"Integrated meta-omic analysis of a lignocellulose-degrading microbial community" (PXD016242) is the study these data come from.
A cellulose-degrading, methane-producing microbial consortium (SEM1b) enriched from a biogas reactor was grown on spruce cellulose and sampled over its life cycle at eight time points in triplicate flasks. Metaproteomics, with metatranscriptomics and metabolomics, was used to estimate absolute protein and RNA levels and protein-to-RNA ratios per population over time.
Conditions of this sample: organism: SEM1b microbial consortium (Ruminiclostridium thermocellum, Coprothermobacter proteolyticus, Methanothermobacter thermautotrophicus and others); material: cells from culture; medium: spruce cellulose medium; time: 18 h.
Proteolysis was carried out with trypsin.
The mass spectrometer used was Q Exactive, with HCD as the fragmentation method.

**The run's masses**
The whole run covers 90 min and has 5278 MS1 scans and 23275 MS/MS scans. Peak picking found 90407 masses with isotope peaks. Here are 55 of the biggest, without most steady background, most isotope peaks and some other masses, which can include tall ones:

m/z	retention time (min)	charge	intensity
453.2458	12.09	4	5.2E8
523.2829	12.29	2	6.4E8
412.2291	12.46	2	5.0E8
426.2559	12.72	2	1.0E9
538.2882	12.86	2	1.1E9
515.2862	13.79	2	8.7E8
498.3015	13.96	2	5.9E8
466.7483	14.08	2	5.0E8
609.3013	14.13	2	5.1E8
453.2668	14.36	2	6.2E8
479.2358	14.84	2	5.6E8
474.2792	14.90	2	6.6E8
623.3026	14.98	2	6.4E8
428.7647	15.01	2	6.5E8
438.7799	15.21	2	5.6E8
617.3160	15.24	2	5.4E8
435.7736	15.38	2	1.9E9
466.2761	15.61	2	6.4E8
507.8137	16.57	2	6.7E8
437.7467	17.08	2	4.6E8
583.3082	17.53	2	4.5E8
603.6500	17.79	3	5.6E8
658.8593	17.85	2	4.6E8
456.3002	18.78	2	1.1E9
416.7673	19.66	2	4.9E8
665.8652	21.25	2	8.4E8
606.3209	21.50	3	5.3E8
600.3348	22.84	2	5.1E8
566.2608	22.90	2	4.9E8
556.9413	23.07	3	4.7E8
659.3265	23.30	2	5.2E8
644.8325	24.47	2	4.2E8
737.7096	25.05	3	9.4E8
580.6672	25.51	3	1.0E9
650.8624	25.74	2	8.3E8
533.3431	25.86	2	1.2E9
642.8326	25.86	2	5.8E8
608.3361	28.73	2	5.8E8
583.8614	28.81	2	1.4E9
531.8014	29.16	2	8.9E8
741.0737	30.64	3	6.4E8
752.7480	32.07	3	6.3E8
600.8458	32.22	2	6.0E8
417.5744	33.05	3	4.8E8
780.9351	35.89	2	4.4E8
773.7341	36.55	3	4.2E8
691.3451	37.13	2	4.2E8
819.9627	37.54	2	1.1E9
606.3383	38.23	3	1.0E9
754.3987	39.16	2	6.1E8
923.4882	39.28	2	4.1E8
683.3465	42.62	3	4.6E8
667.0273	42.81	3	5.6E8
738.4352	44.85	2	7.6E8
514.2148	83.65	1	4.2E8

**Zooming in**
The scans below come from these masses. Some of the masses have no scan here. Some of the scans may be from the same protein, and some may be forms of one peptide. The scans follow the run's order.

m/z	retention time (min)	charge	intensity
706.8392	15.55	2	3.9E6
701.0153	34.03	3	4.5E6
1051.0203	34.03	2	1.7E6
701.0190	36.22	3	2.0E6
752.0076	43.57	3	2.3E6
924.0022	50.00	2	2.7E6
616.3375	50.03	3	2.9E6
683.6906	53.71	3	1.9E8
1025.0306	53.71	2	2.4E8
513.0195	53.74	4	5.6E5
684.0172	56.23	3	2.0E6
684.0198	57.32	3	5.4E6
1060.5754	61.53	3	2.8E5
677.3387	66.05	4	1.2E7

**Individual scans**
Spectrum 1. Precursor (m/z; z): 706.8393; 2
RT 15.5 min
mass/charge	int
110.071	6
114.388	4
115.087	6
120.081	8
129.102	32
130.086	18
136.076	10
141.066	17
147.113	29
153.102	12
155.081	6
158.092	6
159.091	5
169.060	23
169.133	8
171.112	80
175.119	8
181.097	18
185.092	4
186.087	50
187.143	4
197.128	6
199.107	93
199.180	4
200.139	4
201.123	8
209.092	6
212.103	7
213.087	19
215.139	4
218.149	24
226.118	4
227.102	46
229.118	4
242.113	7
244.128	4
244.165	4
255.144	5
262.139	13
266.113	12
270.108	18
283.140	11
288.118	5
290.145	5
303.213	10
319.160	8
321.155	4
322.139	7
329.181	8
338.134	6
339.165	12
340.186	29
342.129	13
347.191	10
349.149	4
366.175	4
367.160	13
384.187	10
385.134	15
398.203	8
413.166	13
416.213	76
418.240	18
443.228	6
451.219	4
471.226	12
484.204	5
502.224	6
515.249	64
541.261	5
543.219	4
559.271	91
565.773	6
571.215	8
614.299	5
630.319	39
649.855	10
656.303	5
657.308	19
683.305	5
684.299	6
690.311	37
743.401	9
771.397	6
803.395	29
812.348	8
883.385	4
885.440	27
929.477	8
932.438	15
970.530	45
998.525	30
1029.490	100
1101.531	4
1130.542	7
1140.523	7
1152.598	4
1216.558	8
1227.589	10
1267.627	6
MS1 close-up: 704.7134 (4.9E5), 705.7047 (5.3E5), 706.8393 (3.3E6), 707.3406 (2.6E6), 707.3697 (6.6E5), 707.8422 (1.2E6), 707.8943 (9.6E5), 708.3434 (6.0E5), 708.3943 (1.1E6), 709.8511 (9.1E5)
Marked peaks: y1 (147.113), y2 (218.149), y3 (347.191), y5 (559.271), y6 (690.311), y7 (803.395), y8 (932.438), y9 (1029.490), y9++ (515.249), y10 (1130.542), y10++ (565.773), y11 (1227.589), y11++ (614.299), b2 (186.087), b3 (283.140), b4 (384.187), y1-H2O (129.102), y1-NH3 (130.086), y2-H2O (200.139), y2-NH3 (201.123), y3-H2O (329.181), y5-H2O (541.261), b2-NH3 (169.060), b3-NH3 (266.113), b4-H2O (366.175), b4-NH3 (367.160), a2 (158.092), a3 (255.144), internal PEI (340.186), internal PDE (342.129), internal PDEA (413.166), internal PEIM (471.226), internal PEIMPD (683.305)
Potential peptides: {"ANPTPEIMPDEAK": "99%"}

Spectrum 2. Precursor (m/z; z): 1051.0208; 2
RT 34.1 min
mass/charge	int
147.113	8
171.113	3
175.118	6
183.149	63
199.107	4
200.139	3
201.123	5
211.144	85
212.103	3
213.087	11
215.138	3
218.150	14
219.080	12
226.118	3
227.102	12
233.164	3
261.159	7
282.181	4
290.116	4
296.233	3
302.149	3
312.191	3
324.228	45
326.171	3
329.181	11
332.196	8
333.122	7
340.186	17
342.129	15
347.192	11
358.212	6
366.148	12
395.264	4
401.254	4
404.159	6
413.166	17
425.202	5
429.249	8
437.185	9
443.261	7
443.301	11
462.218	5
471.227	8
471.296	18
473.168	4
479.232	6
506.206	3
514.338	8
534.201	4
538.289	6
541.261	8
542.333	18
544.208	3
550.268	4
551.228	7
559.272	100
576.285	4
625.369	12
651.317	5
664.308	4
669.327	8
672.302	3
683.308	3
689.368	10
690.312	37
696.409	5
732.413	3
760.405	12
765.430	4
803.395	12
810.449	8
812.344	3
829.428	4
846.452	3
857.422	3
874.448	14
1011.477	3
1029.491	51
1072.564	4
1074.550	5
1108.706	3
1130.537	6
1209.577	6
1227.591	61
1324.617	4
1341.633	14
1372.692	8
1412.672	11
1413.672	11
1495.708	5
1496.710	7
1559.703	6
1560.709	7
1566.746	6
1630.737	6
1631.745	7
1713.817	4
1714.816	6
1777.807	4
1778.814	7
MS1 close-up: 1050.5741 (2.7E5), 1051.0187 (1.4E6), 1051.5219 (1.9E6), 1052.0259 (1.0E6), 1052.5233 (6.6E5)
Relative to scan 1, this peptide measures about 688.36 Da heavier. The peaks in common include that scan's y2, y3, y5, y6, y7, y9, y10 and y11. Moved by the same mass: scan 1's b2 to 874.448 (b8 here).
Marked peaks: y1 (147.113), y2 (218.150), y3 (347.192), y4 (462.218), y5 (559.272), y6 (690.312), y7 (803.395), y9 (1029.491), y10 (1130.537), y11 (1227.591), y12 (1341.633), y13 (1412.672), y14 (1559.703), y15 (1630.737), y16 (1777.807), b2 (211.144), b3 (324.228), b4 (471.296), b5 (542.333), b6 (689.368), b7 (760.405), b8 (874.448), y2-H2O (200.139), y2-NH3 (201.123), y3-H2O (329.181), y5-H2O (541.261), y6-H2O (672.302), y9-H2O (1011.477), y11-H2O (1209.577), y12-NH3 (1324.617), y14-CH4SO (1495.708), y15-CH4SO (1566.746), y16-CH4SO (1713.817), b6-CH4SO (625.369), b7-CH4SO (696.409), b8-CH4SO (810.449), b8-NH3 (857.422), a2 (183.149), a3 (296.233), a4 (443.301), a5 (514.338), a7 (732.413), a8 (846.452), internal PT-CO (171.113), internal PT (199.107), internal NP (212.103), internal PD (213.087), internal AM[+15.9949] (219.080), internal PE (227.102), internal IF-CO (233.164), internal IF (261.159), internal AM[+15.9949]A (290.116), internal IFA (332.196), internal M[+15.9949]AN (333.122), internal PEI (340.186), internal PDE (342.129), internal FAM[+15.9949] (366.148), internal AM[+15.9949]AN (404.159), internal PDEA (413.166), internal PTPE (425.202), internal FAM[+15.9949]A (437.185), internal PEIM (471.227), internal MPDE (473.168), internal IFAM[+15.9949] (479.232), internal PTPEI (538.289), internal PTPEIM (669.327), internal PEIMPD (683.308), y13 M+1 (1413.672), y14-CH4SO M+1 (1496.710), y14 M+1 (1560.709), y15 M+1 (1631.745), y16-CH4SO M+1 (1714.816), y16 M+1 (1778.814)
Potential peptides: {"PIIFAM[+15.9949]ANPTPEIMPDEAK": "99%"}

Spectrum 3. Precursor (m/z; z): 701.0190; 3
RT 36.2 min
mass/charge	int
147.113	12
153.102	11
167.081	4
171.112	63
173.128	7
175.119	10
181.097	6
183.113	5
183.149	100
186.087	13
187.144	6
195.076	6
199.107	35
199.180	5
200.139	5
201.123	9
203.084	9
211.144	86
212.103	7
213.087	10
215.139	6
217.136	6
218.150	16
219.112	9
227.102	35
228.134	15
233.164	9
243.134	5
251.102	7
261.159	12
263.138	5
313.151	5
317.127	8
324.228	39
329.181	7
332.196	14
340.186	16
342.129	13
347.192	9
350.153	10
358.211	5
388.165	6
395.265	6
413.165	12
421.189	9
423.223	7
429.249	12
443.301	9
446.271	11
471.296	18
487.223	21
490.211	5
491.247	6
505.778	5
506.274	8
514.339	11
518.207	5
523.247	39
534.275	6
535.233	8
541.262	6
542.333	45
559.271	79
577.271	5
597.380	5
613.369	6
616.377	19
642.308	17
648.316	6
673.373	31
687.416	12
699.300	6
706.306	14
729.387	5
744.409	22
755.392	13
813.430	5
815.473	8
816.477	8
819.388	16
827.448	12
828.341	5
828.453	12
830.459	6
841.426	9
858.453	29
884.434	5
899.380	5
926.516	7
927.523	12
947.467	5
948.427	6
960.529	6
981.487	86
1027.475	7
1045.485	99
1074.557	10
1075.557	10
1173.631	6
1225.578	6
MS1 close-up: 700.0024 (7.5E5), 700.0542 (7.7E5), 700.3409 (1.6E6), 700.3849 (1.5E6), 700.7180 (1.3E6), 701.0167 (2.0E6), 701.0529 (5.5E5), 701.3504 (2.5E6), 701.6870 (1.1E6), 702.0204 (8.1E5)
The same neutral mass as scan 2, in a different charge state, but 2 min later. A modification may sit on another residue here, which would move the fragments between the two sites. Recurring here: scan 2's b2, b3, b4, b5, y1, y2, y3 and y5.
Marked peaks: y1 (147.113), y2 (218.150), y3 (347.192), y5 (559.271), y6 (706.306), y7 (819.388), y8 (948.427), y9 (1045.485), y9++ (523.247), b2 (211.144), b3 (324.228), b4 (471.296), b5 (542.333), b6 (673.373), b7 (744.409), b8 (858.453), y2-H2O (200.139), y2-NH3 (201.123), y3-H2O (329.181), y5-H2O (541.262), y6-CH4SO (642.308), y7-CH4SO (755.392), y8-CH4SO (884.434), y9-CH4SO (981.487), y9-H2O (1027.475), y9-CH4SO++ (491.247), y11-H2O (1225.578), b8-NH3 (841.426), a2 (183.149), a4 (443.301), a5 (514.339), a8 (830.459), internal PT-CO (171.112), internal PT-H2O (181.097), internal AN (186.087), internal PT (199.107), internal AM (203.084), internal NP (212.103), internal PD (213.087), internal EI-CO (215.139), internal FA (219.112), internal PE (227.102), internal IF-CO (233.164), internal EI (243.134), internal IF (261.159), internal NPT (313.151), internal MAN (317.127), internal IFA (332.196), internal PEI (340.186), internal PDE (342.129), internal FAM (350.153), internal AMAN (388.165), internal PDEA (413.165), internal FAMA (421.189), internal PEIM[+15.9949] (487.223), internal PEIM[+15.9949]PD (699.300)
Potential peptides: {"PIIFAMANPTPEIM[+15.9949]PDEAK": "99%"}

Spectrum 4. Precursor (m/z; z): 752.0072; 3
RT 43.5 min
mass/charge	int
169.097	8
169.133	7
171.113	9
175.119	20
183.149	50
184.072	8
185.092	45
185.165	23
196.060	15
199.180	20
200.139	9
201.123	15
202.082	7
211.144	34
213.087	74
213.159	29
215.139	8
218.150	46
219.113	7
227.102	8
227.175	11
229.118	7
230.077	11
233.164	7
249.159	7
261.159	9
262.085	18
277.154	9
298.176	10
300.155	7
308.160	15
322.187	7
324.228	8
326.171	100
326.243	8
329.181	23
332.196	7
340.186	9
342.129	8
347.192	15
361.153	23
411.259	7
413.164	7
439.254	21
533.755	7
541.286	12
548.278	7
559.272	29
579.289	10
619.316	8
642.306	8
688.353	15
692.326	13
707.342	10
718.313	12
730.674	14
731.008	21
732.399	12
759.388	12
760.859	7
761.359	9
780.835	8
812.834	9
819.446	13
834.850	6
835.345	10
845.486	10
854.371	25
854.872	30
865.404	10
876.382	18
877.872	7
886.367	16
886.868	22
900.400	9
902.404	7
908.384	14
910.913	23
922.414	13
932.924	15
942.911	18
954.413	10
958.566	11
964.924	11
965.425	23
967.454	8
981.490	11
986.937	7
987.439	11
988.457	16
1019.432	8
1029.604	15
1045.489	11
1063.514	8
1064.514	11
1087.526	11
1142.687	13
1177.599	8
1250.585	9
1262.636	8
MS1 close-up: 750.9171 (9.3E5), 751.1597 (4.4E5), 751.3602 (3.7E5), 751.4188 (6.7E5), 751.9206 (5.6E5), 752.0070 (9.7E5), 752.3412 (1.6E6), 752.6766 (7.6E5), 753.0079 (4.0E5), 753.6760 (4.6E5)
Marked peaks: y2 (218.150), y3 (347.192), y5 (559.272), y15++ (834.850), y16++ (908.384), y17++ (964.924), b2 (213.087), b3 (326.171), b4 (439.254), y2-H2O (200.139), y2-NH3 (201.123), y3-H2O (329.181), y6-CH4SO (642.306), y9-CH4SO (1019.432), y16-CH4SO++ (876.382), y17-CH4SO++ (932.924), b3-H2O (308.160), a2 (185.092), a3 (298.176), a4 (411.259), parent-CH4SO+++ (730.674), internal PII (324.228), internal IFA (332.196), internal PDE (342.129), internal PDEA (413.164), parent-CH4SO+++ M+1 (731.008), y15++ M+1 (835.345), y17++ M+1 (965.425)
Potential peptides: {"DPIIFAMANPTPEIM[+15.9949]PDEAK with a calcium ion in place of two protons (+37.947 Da) (unlocalised)": "25%", "DPIIFAM[+15.9949]ANPTPEIMPDEAK with a calcium ion in place of two protons (+37.947 Da) (unlocalised)": "10%"}

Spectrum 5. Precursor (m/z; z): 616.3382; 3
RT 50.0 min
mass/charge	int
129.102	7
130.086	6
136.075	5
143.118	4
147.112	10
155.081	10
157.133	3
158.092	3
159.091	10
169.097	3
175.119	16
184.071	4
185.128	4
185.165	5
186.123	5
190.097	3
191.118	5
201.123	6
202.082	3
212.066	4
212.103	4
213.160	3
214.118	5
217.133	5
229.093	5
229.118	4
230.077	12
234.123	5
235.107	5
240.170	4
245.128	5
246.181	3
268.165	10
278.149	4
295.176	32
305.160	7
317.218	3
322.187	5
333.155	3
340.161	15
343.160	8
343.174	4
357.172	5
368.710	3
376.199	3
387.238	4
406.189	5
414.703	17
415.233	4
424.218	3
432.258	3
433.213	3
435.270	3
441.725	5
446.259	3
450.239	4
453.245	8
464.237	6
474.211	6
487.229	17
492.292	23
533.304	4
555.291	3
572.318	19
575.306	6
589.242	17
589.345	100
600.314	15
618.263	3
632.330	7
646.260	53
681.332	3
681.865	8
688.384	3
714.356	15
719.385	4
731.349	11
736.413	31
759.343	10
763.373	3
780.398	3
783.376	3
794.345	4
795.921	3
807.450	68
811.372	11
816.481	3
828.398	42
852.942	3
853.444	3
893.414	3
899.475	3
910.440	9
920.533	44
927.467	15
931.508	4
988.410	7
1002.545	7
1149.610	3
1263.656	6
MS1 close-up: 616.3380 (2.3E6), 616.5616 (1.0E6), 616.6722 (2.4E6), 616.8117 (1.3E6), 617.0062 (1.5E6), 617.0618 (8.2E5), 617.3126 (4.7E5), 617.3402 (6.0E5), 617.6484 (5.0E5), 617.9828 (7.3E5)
Marked peaks: y1 (175.119), y2 (322.187), y3 (435.270), y4 (492.292), y5 (589.345), y5++ (295.176), y6 (736.413), y6++ (368.710), y7 (807.450), y8 (920.533), b2 (245.128), b4 (487.229), b5 (600.314), b6 (714.356), b7 (828.398), b8 (927.467), y1-NH3 (158.092), y2-NH3 (305.160), y5-NH3 (572.318), y6-NH3 (719.385), b7-NH3 (811.372), b8-NH3 (910.440), a2 (217.133), a8 (899.475), internal PG (155.081), internal LA-CO (157.133), internal LA (185.128), internal VL-CO (185.165), internal NV-CO (186.123), internal PN (212.103), internal VL (213.160), internal NV (214.118), internal NN (229.093), internal PGI (268.165), internal PNQ (340.161), internal FPGI (415.233), internal PNQI (453.245), internal PNQINN (681.332)
Potential peptides: {"FPNQINNVLAFPGIFR": "98%"}

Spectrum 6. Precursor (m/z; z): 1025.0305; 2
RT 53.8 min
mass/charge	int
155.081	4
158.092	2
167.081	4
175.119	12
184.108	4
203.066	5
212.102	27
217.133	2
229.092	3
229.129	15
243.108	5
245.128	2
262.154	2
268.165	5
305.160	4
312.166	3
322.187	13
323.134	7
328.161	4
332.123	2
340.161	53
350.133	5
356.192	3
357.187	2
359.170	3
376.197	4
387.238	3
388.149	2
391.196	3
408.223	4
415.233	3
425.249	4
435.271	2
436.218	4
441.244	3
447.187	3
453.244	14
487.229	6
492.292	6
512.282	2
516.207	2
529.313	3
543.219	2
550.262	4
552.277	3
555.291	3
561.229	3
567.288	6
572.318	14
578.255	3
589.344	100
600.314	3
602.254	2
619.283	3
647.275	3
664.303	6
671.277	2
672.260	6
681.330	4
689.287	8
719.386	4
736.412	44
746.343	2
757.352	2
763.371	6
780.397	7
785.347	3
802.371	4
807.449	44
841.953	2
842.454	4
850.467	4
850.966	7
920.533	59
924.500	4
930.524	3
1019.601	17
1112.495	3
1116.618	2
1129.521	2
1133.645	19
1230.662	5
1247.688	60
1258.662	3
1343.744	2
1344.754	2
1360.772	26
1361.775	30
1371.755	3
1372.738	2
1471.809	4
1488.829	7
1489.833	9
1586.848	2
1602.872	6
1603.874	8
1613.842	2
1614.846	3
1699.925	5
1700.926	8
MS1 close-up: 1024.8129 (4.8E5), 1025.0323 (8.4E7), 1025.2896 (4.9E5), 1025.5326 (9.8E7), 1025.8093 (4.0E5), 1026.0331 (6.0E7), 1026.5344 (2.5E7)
Against scan 5, the neutral mass is about 202.05 Da heavier. Recurring here: scan 5's y1, y2, y3, y4, y5, y6, y7 and y8. Shifted by that mass: that scan's b2 to 447.187 (b4 here), b4 to 689.287 (b6 here), b5 to 802.371 (b7 here), b8 to 1129.521 (b10 here).
Marked peaks: y1 (175.119), y2 (322.187), y3 (435.271), y4 (492.292), y5 (589.344), y6 (736.412), y7 (807.449), y8 (920.533), y9 (1019.601), y10 (1133.645), y11 (1247.688), y12 (1360.772), y13 (1488.829), y14 (1602.872), y15 (1699.925), y15++ (850.467), b2 (203.066), b3 (350.133), b4 (447.187), b5 (561.229), b6 (689.287), b7 (802.371), b10 (1129.521), y1-NH3 (158.092), y2-NH3 (305.160), y5-NH3 (572.318), y6-NH3 (719.386), y10-NH3 (1116.618), y11-NH3 (1230.662), y12-NH3 (1343.744), y13-NH3 (1471.809), y15-NH3++ (841.953), b3-H2O (332.123), b5-H2O (543.219), b6-H2O (671.277), b6-NH3 (672.260), b7-NH3 (785.347), b10-NH3 (1112.495), internal PG (155.081), internal PN-CO (184.108), internal PN (212.102), internal FP-CO (217.133), internal NN (229.092), internal NQ (243.108), internal FP (245.128), internal PGI (268.165), internal NNV (328.161), internal PNQ (340.161), internal NQI (356.192), internal FPN (359.170), internal FPGI (415.233), internal INNV (441.244), internal PNQI (453.244), internal FPNQ (487.229), internal PNQIN (567.288), internal PNQINN (681.330), y15-NH3++ M+1 (842.454), y15++ M+1 (850.966), y12-NH3 M+1 (1344.754), y12 M+1 (1361.775), y13 M+1 (1489.833), y14 M+1 (1603.874), y15 M+1 (1700.926)
Potential peptides: {"SDFPNQINNVLAFPGIFR": "99%"}

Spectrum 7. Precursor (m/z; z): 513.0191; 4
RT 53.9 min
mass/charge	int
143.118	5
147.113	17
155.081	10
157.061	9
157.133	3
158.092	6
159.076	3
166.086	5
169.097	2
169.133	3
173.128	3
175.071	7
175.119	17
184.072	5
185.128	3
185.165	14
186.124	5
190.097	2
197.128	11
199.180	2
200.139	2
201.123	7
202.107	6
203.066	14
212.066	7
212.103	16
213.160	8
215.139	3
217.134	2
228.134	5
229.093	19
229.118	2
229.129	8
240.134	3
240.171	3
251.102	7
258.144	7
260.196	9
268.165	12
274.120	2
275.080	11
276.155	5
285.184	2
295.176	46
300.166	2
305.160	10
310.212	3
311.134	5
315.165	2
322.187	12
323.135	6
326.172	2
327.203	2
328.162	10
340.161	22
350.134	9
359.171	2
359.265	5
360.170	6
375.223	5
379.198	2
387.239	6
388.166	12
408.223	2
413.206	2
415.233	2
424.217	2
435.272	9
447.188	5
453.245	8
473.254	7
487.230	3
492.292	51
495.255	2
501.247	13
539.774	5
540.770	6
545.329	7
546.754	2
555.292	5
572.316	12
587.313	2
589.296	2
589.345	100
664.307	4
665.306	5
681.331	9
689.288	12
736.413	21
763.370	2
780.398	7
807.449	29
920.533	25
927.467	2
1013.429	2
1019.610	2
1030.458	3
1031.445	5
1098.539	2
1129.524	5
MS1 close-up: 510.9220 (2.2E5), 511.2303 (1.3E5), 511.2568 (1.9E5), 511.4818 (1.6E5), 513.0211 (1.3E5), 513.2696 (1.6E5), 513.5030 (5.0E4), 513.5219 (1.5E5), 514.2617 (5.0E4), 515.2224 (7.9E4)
The same neutral mass as scan 6, at another charge and at about the same time. Shared peaks include scan 6's y2, y3, y4, y5, y6, y7, y8 and y9.
Marked peaks: y1 (175.119), y2 (322.187), y3 (435.272), y4 (492.292), y5 (589.345), y5++ (295.176), y6 (736.413), y7 (807.449), y8 (920.533), y9 (1019.610), b2 (203.066), b3 (350.134), b4 (447.188), b6 (689.288), b9 (1030.458), b10 (1129.524), y1-NH3 (158.092), y2-NH3 (305.160), y5-NH3 (572.316), b9-NH3 (1013.429), a2 (175.071), internal PG (155.081), internal LA-CO (157.133), internal LA (185.128), internal VL-CO (185.165), internal IN-CO (200.139), internal PN (212.103), internal VL (213.160), internal IN (228.134), internal NN (229.093), internal PGI (268.165), internal NVL (327.203), internal NNV (328.162), internal PNQ (340.161), internal FPN (359.171), internal FPGI (415.233), internal PNQI (453.245), internal FPNQ (487.230), internal PNQINN (681.331)
Potential peptides: {"SDFPNQINNVLAFPGIFR": "99%"}

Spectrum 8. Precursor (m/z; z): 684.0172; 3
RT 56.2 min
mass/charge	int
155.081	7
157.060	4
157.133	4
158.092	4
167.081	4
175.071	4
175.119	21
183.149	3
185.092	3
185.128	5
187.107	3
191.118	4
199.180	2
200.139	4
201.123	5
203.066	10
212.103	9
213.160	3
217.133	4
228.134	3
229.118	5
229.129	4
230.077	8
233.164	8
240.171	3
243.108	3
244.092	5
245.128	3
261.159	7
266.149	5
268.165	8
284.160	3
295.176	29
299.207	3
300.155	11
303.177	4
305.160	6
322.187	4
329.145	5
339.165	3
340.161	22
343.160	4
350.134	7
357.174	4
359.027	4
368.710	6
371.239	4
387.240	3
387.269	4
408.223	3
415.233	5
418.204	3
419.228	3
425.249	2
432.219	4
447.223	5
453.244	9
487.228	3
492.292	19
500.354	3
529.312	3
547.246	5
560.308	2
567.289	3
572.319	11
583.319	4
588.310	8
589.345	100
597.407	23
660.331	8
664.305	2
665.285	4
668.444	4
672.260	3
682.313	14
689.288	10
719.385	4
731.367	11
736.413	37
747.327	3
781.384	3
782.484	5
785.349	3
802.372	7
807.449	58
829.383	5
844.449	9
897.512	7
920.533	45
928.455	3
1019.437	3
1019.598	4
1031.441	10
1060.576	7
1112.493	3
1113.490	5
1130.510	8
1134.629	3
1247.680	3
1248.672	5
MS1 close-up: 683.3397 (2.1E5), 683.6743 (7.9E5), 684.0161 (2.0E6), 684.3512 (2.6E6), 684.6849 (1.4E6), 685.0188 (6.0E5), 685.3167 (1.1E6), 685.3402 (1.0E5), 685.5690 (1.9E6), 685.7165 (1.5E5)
Against scan 7, this peptide measures about 0.98 Da heavier. The peaks in common include that scan's y2, y4, y5, y5++, y6, y7, y8 and y9. Shifted by that mass: scan 7's b9 to 1031.441, b10 to 1130.510.
Marked peaks: y1 (175.119), y2 (322.187), y4 (492.292), y5 (589.345), y5++ (295.176), y6 (736.413), y6++ (368.710), y7 (807.449), y8 (920.533), y9 (1019.598), y10 (1134.629), y11 (1248.672), b2 (203.066), b3 (350.134), b6 (689.288), b7 (802.372), b9 (1031.441), b10 (1130.510), y1-NH3 (158.092), y2-NH3 (305.160), y5-NH3 (572.319), y6-NH3 (719.385), b6-NH3 (672.260), b7-NH3 (785.349), b10-H2O (1112.493), b10-NH3 (1113.490), a2 (175.071), internal PG (155.081), internal LA-CO (157.133), internal LA (185.128), internal IN-CO (200.139), internal PN (212.103), internal VL (213.160), internal FP-CO (217.133), internal IN (228.134), internal NN[+0.9840] (230.077), internal IF-CO (233.164), internal NQ (243.108), internal FP (245.128), internal IF (261.159), internal PGI (268.165), internal NN[+0.9840]V (329.145), internal PNQ (340.161), internal INN[+0.9840] (343.160), internal FPGI (415.233), internal PNQI (453.244), internal FPNQ (487.228), internal PNQIN (567.289), internal PNQINN[+0.9840] (682.313)
Potential peptides: {"SDFPNQINN[+0.9840]VLAFPGIFR": "80%", "SDFPNQIN[+0.9840]NVLAFPGIFR": "20%"}

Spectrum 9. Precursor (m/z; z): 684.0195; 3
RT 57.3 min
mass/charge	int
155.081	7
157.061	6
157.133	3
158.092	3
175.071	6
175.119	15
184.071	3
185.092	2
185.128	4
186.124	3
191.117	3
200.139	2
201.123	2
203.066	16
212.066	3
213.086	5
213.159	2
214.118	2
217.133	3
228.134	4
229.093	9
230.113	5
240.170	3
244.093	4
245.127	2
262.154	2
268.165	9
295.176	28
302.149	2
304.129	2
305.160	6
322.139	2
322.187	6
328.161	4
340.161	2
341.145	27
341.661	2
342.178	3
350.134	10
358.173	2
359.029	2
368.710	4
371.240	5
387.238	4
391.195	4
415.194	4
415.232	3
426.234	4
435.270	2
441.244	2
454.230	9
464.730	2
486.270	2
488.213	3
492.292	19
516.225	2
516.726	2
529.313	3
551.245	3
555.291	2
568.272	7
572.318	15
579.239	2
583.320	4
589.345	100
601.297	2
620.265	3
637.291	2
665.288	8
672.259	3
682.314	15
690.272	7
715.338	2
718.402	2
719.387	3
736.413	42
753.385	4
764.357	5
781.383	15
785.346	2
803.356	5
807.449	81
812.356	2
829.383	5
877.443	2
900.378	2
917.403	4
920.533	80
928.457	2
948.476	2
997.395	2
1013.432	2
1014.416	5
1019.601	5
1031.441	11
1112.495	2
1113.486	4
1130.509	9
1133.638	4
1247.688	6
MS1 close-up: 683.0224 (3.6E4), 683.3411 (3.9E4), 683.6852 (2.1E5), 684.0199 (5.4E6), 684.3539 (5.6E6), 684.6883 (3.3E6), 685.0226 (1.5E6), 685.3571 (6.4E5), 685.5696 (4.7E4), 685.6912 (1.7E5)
Relative to scan 7, the neutral mass is about 0.99 Da heavier. The peaks in common include that scan's y3, y4, y5, y5++, y6, y7, y8 and y9. Shifted by that mass: that scan's b6 to 690.272, b9 to 1031.441, b10 to 1130.509.
Marked peaks: y1 (175.119), y2 (322.187), y3 (435.270), y4 (492.292), y5 (589.345), y5++ (295.176), y6 (736.413), y6++ (368.710), y7 (807.449), y8 (920.533), y9 (1019.601), y10 (1133.638), y11 (1247.688), b2 (203.066), b3 (350.134), b6 (690.272), b7 (803.356), b8 (917.403), b9 (1031.441), b10 (1130.509), y1-NH3 (158.092), y2-NH3 (305.160), y5-NH3 (572.318), y6-NH3 (719.387), b6-H2O (672.259), b7-H2O (785.346), b8-NH3 (900.378), b9-H2O (1013.432), b9-NH3 (1014.416), b10-H2O (1112.495), b10-NH3 (1113.486), a2 (175.071), a3 (322.139), internal PG (155.081), internal LA-CO (157.133), internal LA (185.128), internal NV-CO (186.124), internal IN-CO (200.139), internal VL (213.159), internal NV (214.118), internal FP-CO (217.133), internal IN (228.134), internal NN (229.093), internal NQ[+0.9840] (244.093), internal FP (245.127), internal PGI (268.165), internal FPG (302.149), internal NNV (328.161), internal PNQ[+0.9840] (341.145), internal INN (342.178), internal FPGI (415.232), internal INNV (441.244), internal PNQ[+0.9840]I (454.230), internal FPNQ[+0.9840] (488.213), internal PNQ[+0.9840]IN (568.272), internal PNQ[+0.9840]INN (682.314)
Potential peptides: {"SDFPNQ[+0.9840]INNVLAFPGIFR": "50%", "SDFPN[+0.9840]QINNVLAFPGIFR": "45%"}

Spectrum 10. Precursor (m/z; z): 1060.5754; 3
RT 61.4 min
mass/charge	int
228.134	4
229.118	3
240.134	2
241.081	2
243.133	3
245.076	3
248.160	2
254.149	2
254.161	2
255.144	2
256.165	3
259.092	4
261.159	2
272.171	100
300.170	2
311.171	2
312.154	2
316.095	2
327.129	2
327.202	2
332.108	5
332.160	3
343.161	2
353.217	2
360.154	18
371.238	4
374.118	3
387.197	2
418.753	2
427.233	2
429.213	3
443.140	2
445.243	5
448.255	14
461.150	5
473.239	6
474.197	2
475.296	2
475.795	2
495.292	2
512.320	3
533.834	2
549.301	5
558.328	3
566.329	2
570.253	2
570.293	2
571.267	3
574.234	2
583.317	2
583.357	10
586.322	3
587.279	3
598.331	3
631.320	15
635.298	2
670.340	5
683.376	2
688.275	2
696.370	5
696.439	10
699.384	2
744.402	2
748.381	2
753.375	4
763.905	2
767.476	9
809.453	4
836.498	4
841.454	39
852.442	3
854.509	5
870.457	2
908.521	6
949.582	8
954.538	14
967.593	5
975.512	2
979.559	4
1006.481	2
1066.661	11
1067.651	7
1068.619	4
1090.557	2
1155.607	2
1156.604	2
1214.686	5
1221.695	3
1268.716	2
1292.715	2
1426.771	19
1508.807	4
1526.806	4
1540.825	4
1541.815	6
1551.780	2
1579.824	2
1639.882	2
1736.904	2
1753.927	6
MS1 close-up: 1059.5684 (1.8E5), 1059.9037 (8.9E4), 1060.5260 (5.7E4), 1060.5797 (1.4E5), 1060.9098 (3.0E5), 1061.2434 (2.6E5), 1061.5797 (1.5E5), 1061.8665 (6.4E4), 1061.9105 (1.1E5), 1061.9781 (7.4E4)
Marked peaks: y2 (272.171), y3 (387.197), y5 (631.320), y6 (744.402), y7 (841.454), y8 (954.538), y10 (1214.686), y12 (1426.771), y13 (1540.825), y26+++ (975.512), b3 (256.165), b4 (327.202), b5 (512.320), b6 (583.357), b7 (696.439), b8 (767.476), b9 (854.509), b10 (967.593), b11 (1066.661), b11++ (533.834), b13 (1268.716), b14++ (699.384), b15 (1526.806), b15++ (763.905), b16 (1639.882), b17 (1753.927), y2-H2O (254.161), y2-NH3 (255.144), b5-NH3 (495.292), b6-NH3 (566.329), b9-H2O (836.498), b9-H2O++ (418.753), b10-H2O (949.582), b10-H2O++ (475.296), b17-NH3 (1736.904), internal LN (228.134), internal EE-H2O (241.081), internal EL (243.133), internal DE (245.076), internal EE (259.092), internal FI (261.159), internal NPD (327.129), internal SDE (332.108), internal PDF (360.154), internal DEE (374.118), internal SDEE (461.150), internal PDFI (473.239), internal NPDF (474.197), internal PLPFD (570.293), internal PDFIL (586.322), internal PDFILP (683.376), b10-H2O++ M+1 (475.795), y13 M+1 (1541.815)
Potential peptides: {"IAAAK[+57.0215]AIASLVSDEELNPDFILPLPFDPR": "90%"}

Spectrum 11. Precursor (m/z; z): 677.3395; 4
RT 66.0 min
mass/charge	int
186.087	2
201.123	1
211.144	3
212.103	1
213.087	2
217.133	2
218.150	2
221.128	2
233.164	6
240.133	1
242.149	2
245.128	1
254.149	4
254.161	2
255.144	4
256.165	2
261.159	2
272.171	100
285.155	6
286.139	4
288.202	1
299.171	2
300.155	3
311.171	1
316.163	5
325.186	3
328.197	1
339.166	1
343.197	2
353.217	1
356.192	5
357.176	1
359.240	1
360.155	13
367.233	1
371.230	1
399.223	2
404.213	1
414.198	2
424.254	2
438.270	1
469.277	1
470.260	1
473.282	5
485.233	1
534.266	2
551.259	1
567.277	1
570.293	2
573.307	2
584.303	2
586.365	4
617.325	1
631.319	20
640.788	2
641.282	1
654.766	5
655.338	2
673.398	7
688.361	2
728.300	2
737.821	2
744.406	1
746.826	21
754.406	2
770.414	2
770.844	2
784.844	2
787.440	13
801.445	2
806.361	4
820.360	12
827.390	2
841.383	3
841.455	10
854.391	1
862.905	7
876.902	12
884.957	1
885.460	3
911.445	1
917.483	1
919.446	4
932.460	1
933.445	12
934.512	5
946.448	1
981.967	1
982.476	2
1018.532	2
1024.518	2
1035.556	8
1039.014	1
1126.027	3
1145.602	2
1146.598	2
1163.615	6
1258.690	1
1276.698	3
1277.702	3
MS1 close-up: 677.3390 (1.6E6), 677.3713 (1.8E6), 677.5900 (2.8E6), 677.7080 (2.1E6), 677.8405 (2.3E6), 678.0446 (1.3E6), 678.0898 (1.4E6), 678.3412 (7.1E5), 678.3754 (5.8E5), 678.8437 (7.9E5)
Marked peaks: y2 (272.171), y4 (534.266), y5 (631.319), y5++ (316.163), y6 (744.406), y7 (841.455), y19++ (1126.027), b3 (256.165), b4 (343.197), y2-H2O (254.161), y2-NH3 (255.144), b4-H2O (325.186), b5-H2O (438.270), internal ELN-H2O (339.166), internal ELN (357.176), internal PDF (360.155), internal ASLV (371.230), internal PLPFD (570.293)
Potential peptides: {"AIASLVSDEELNPDFILPLPFDPR with a calcium ion in place of two protons (+37.947 Da) (unlocalised)": "40%"}

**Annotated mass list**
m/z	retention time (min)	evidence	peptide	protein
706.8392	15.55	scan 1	ANPTPEIMPDEAK	Malic protein NAD-binding protein (A3DCA3)
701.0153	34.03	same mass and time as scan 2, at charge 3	PIIFAM[+15.9949]ANPTPEIMPDEAK	Malic protein NAD-binding protein (A3DCA3)
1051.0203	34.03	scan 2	PIIFAM[+15.9949]ANPTPEIMPDEAK	Malic protein NAD-binding protein (A3DCA3)
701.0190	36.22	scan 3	PIIFAMANPTPEIM[+15.9949]PDEAK	Malic protein NAD-binding protein (A3DCA3)
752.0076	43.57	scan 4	DPIIFAMANPTPEIM[+15.9949]PDEAK with a calcium ion in place of two protons (+37.947 Da) (unlocalised) (only a guess)	Malic protein NAD-binding protein (A3DCA3), if the peptide is right
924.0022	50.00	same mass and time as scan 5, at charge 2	FPNQINNVLAFPGIFR	Malic protein NAD-binding protein (A3DCA3)
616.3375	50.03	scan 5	FPNQINNVLAFPGIFR	Malic protein NAD-binding protein (A3DCA3)
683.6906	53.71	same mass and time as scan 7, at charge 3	SDFPNQINNVLAFPGIFR	Malic protein NAD-binding protein (A3DCA3)
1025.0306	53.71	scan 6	SDFPNQINNVLAFPGIFR	Malic protein NAD-binding protein (A3DCA3)
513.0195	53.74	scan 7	SDFPNQINNVLAFPGIFR	Malic protein NAD-binding protein (A3DCA3)
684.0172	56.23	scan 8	SDFPNQINN[+0.9840]VLAFPGIFR (site uncertain)	Malic protein NAD-binding protein (A3DCA3)
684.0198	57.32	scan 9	SDFPNQ[+0.9840]INNVLAFPGIFR (site uncertain)	Malic protein NAD-binding protein (A3DCA3)
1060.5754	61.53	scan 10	IAAAK[+57.0215]AIASLVSDEELNPDFILPLPFDPR	Malic protein NAD-binding protein (A3DCA3)
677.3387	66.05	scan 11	AIASLVSDEELNPDFILPLPFDPR with a calcium ion in place of two protons (+37.947 Da) (unlocalised) (only a guess)	Malic protein NAD-binding protein (A3DCA3), if the peptide is right

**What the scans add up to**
- Scans 1, 2, 3, 5, 6, 7, 8, 9 and 10: 5 peptides of Malic protein NAD-binding protein (Cthe_0344, A3DCA3, Acetivibrio thermocellus). These scans cover residues 278-296, 308-325 and 341-369 of its 390 residues. Scans 4 and 11 may belong here too.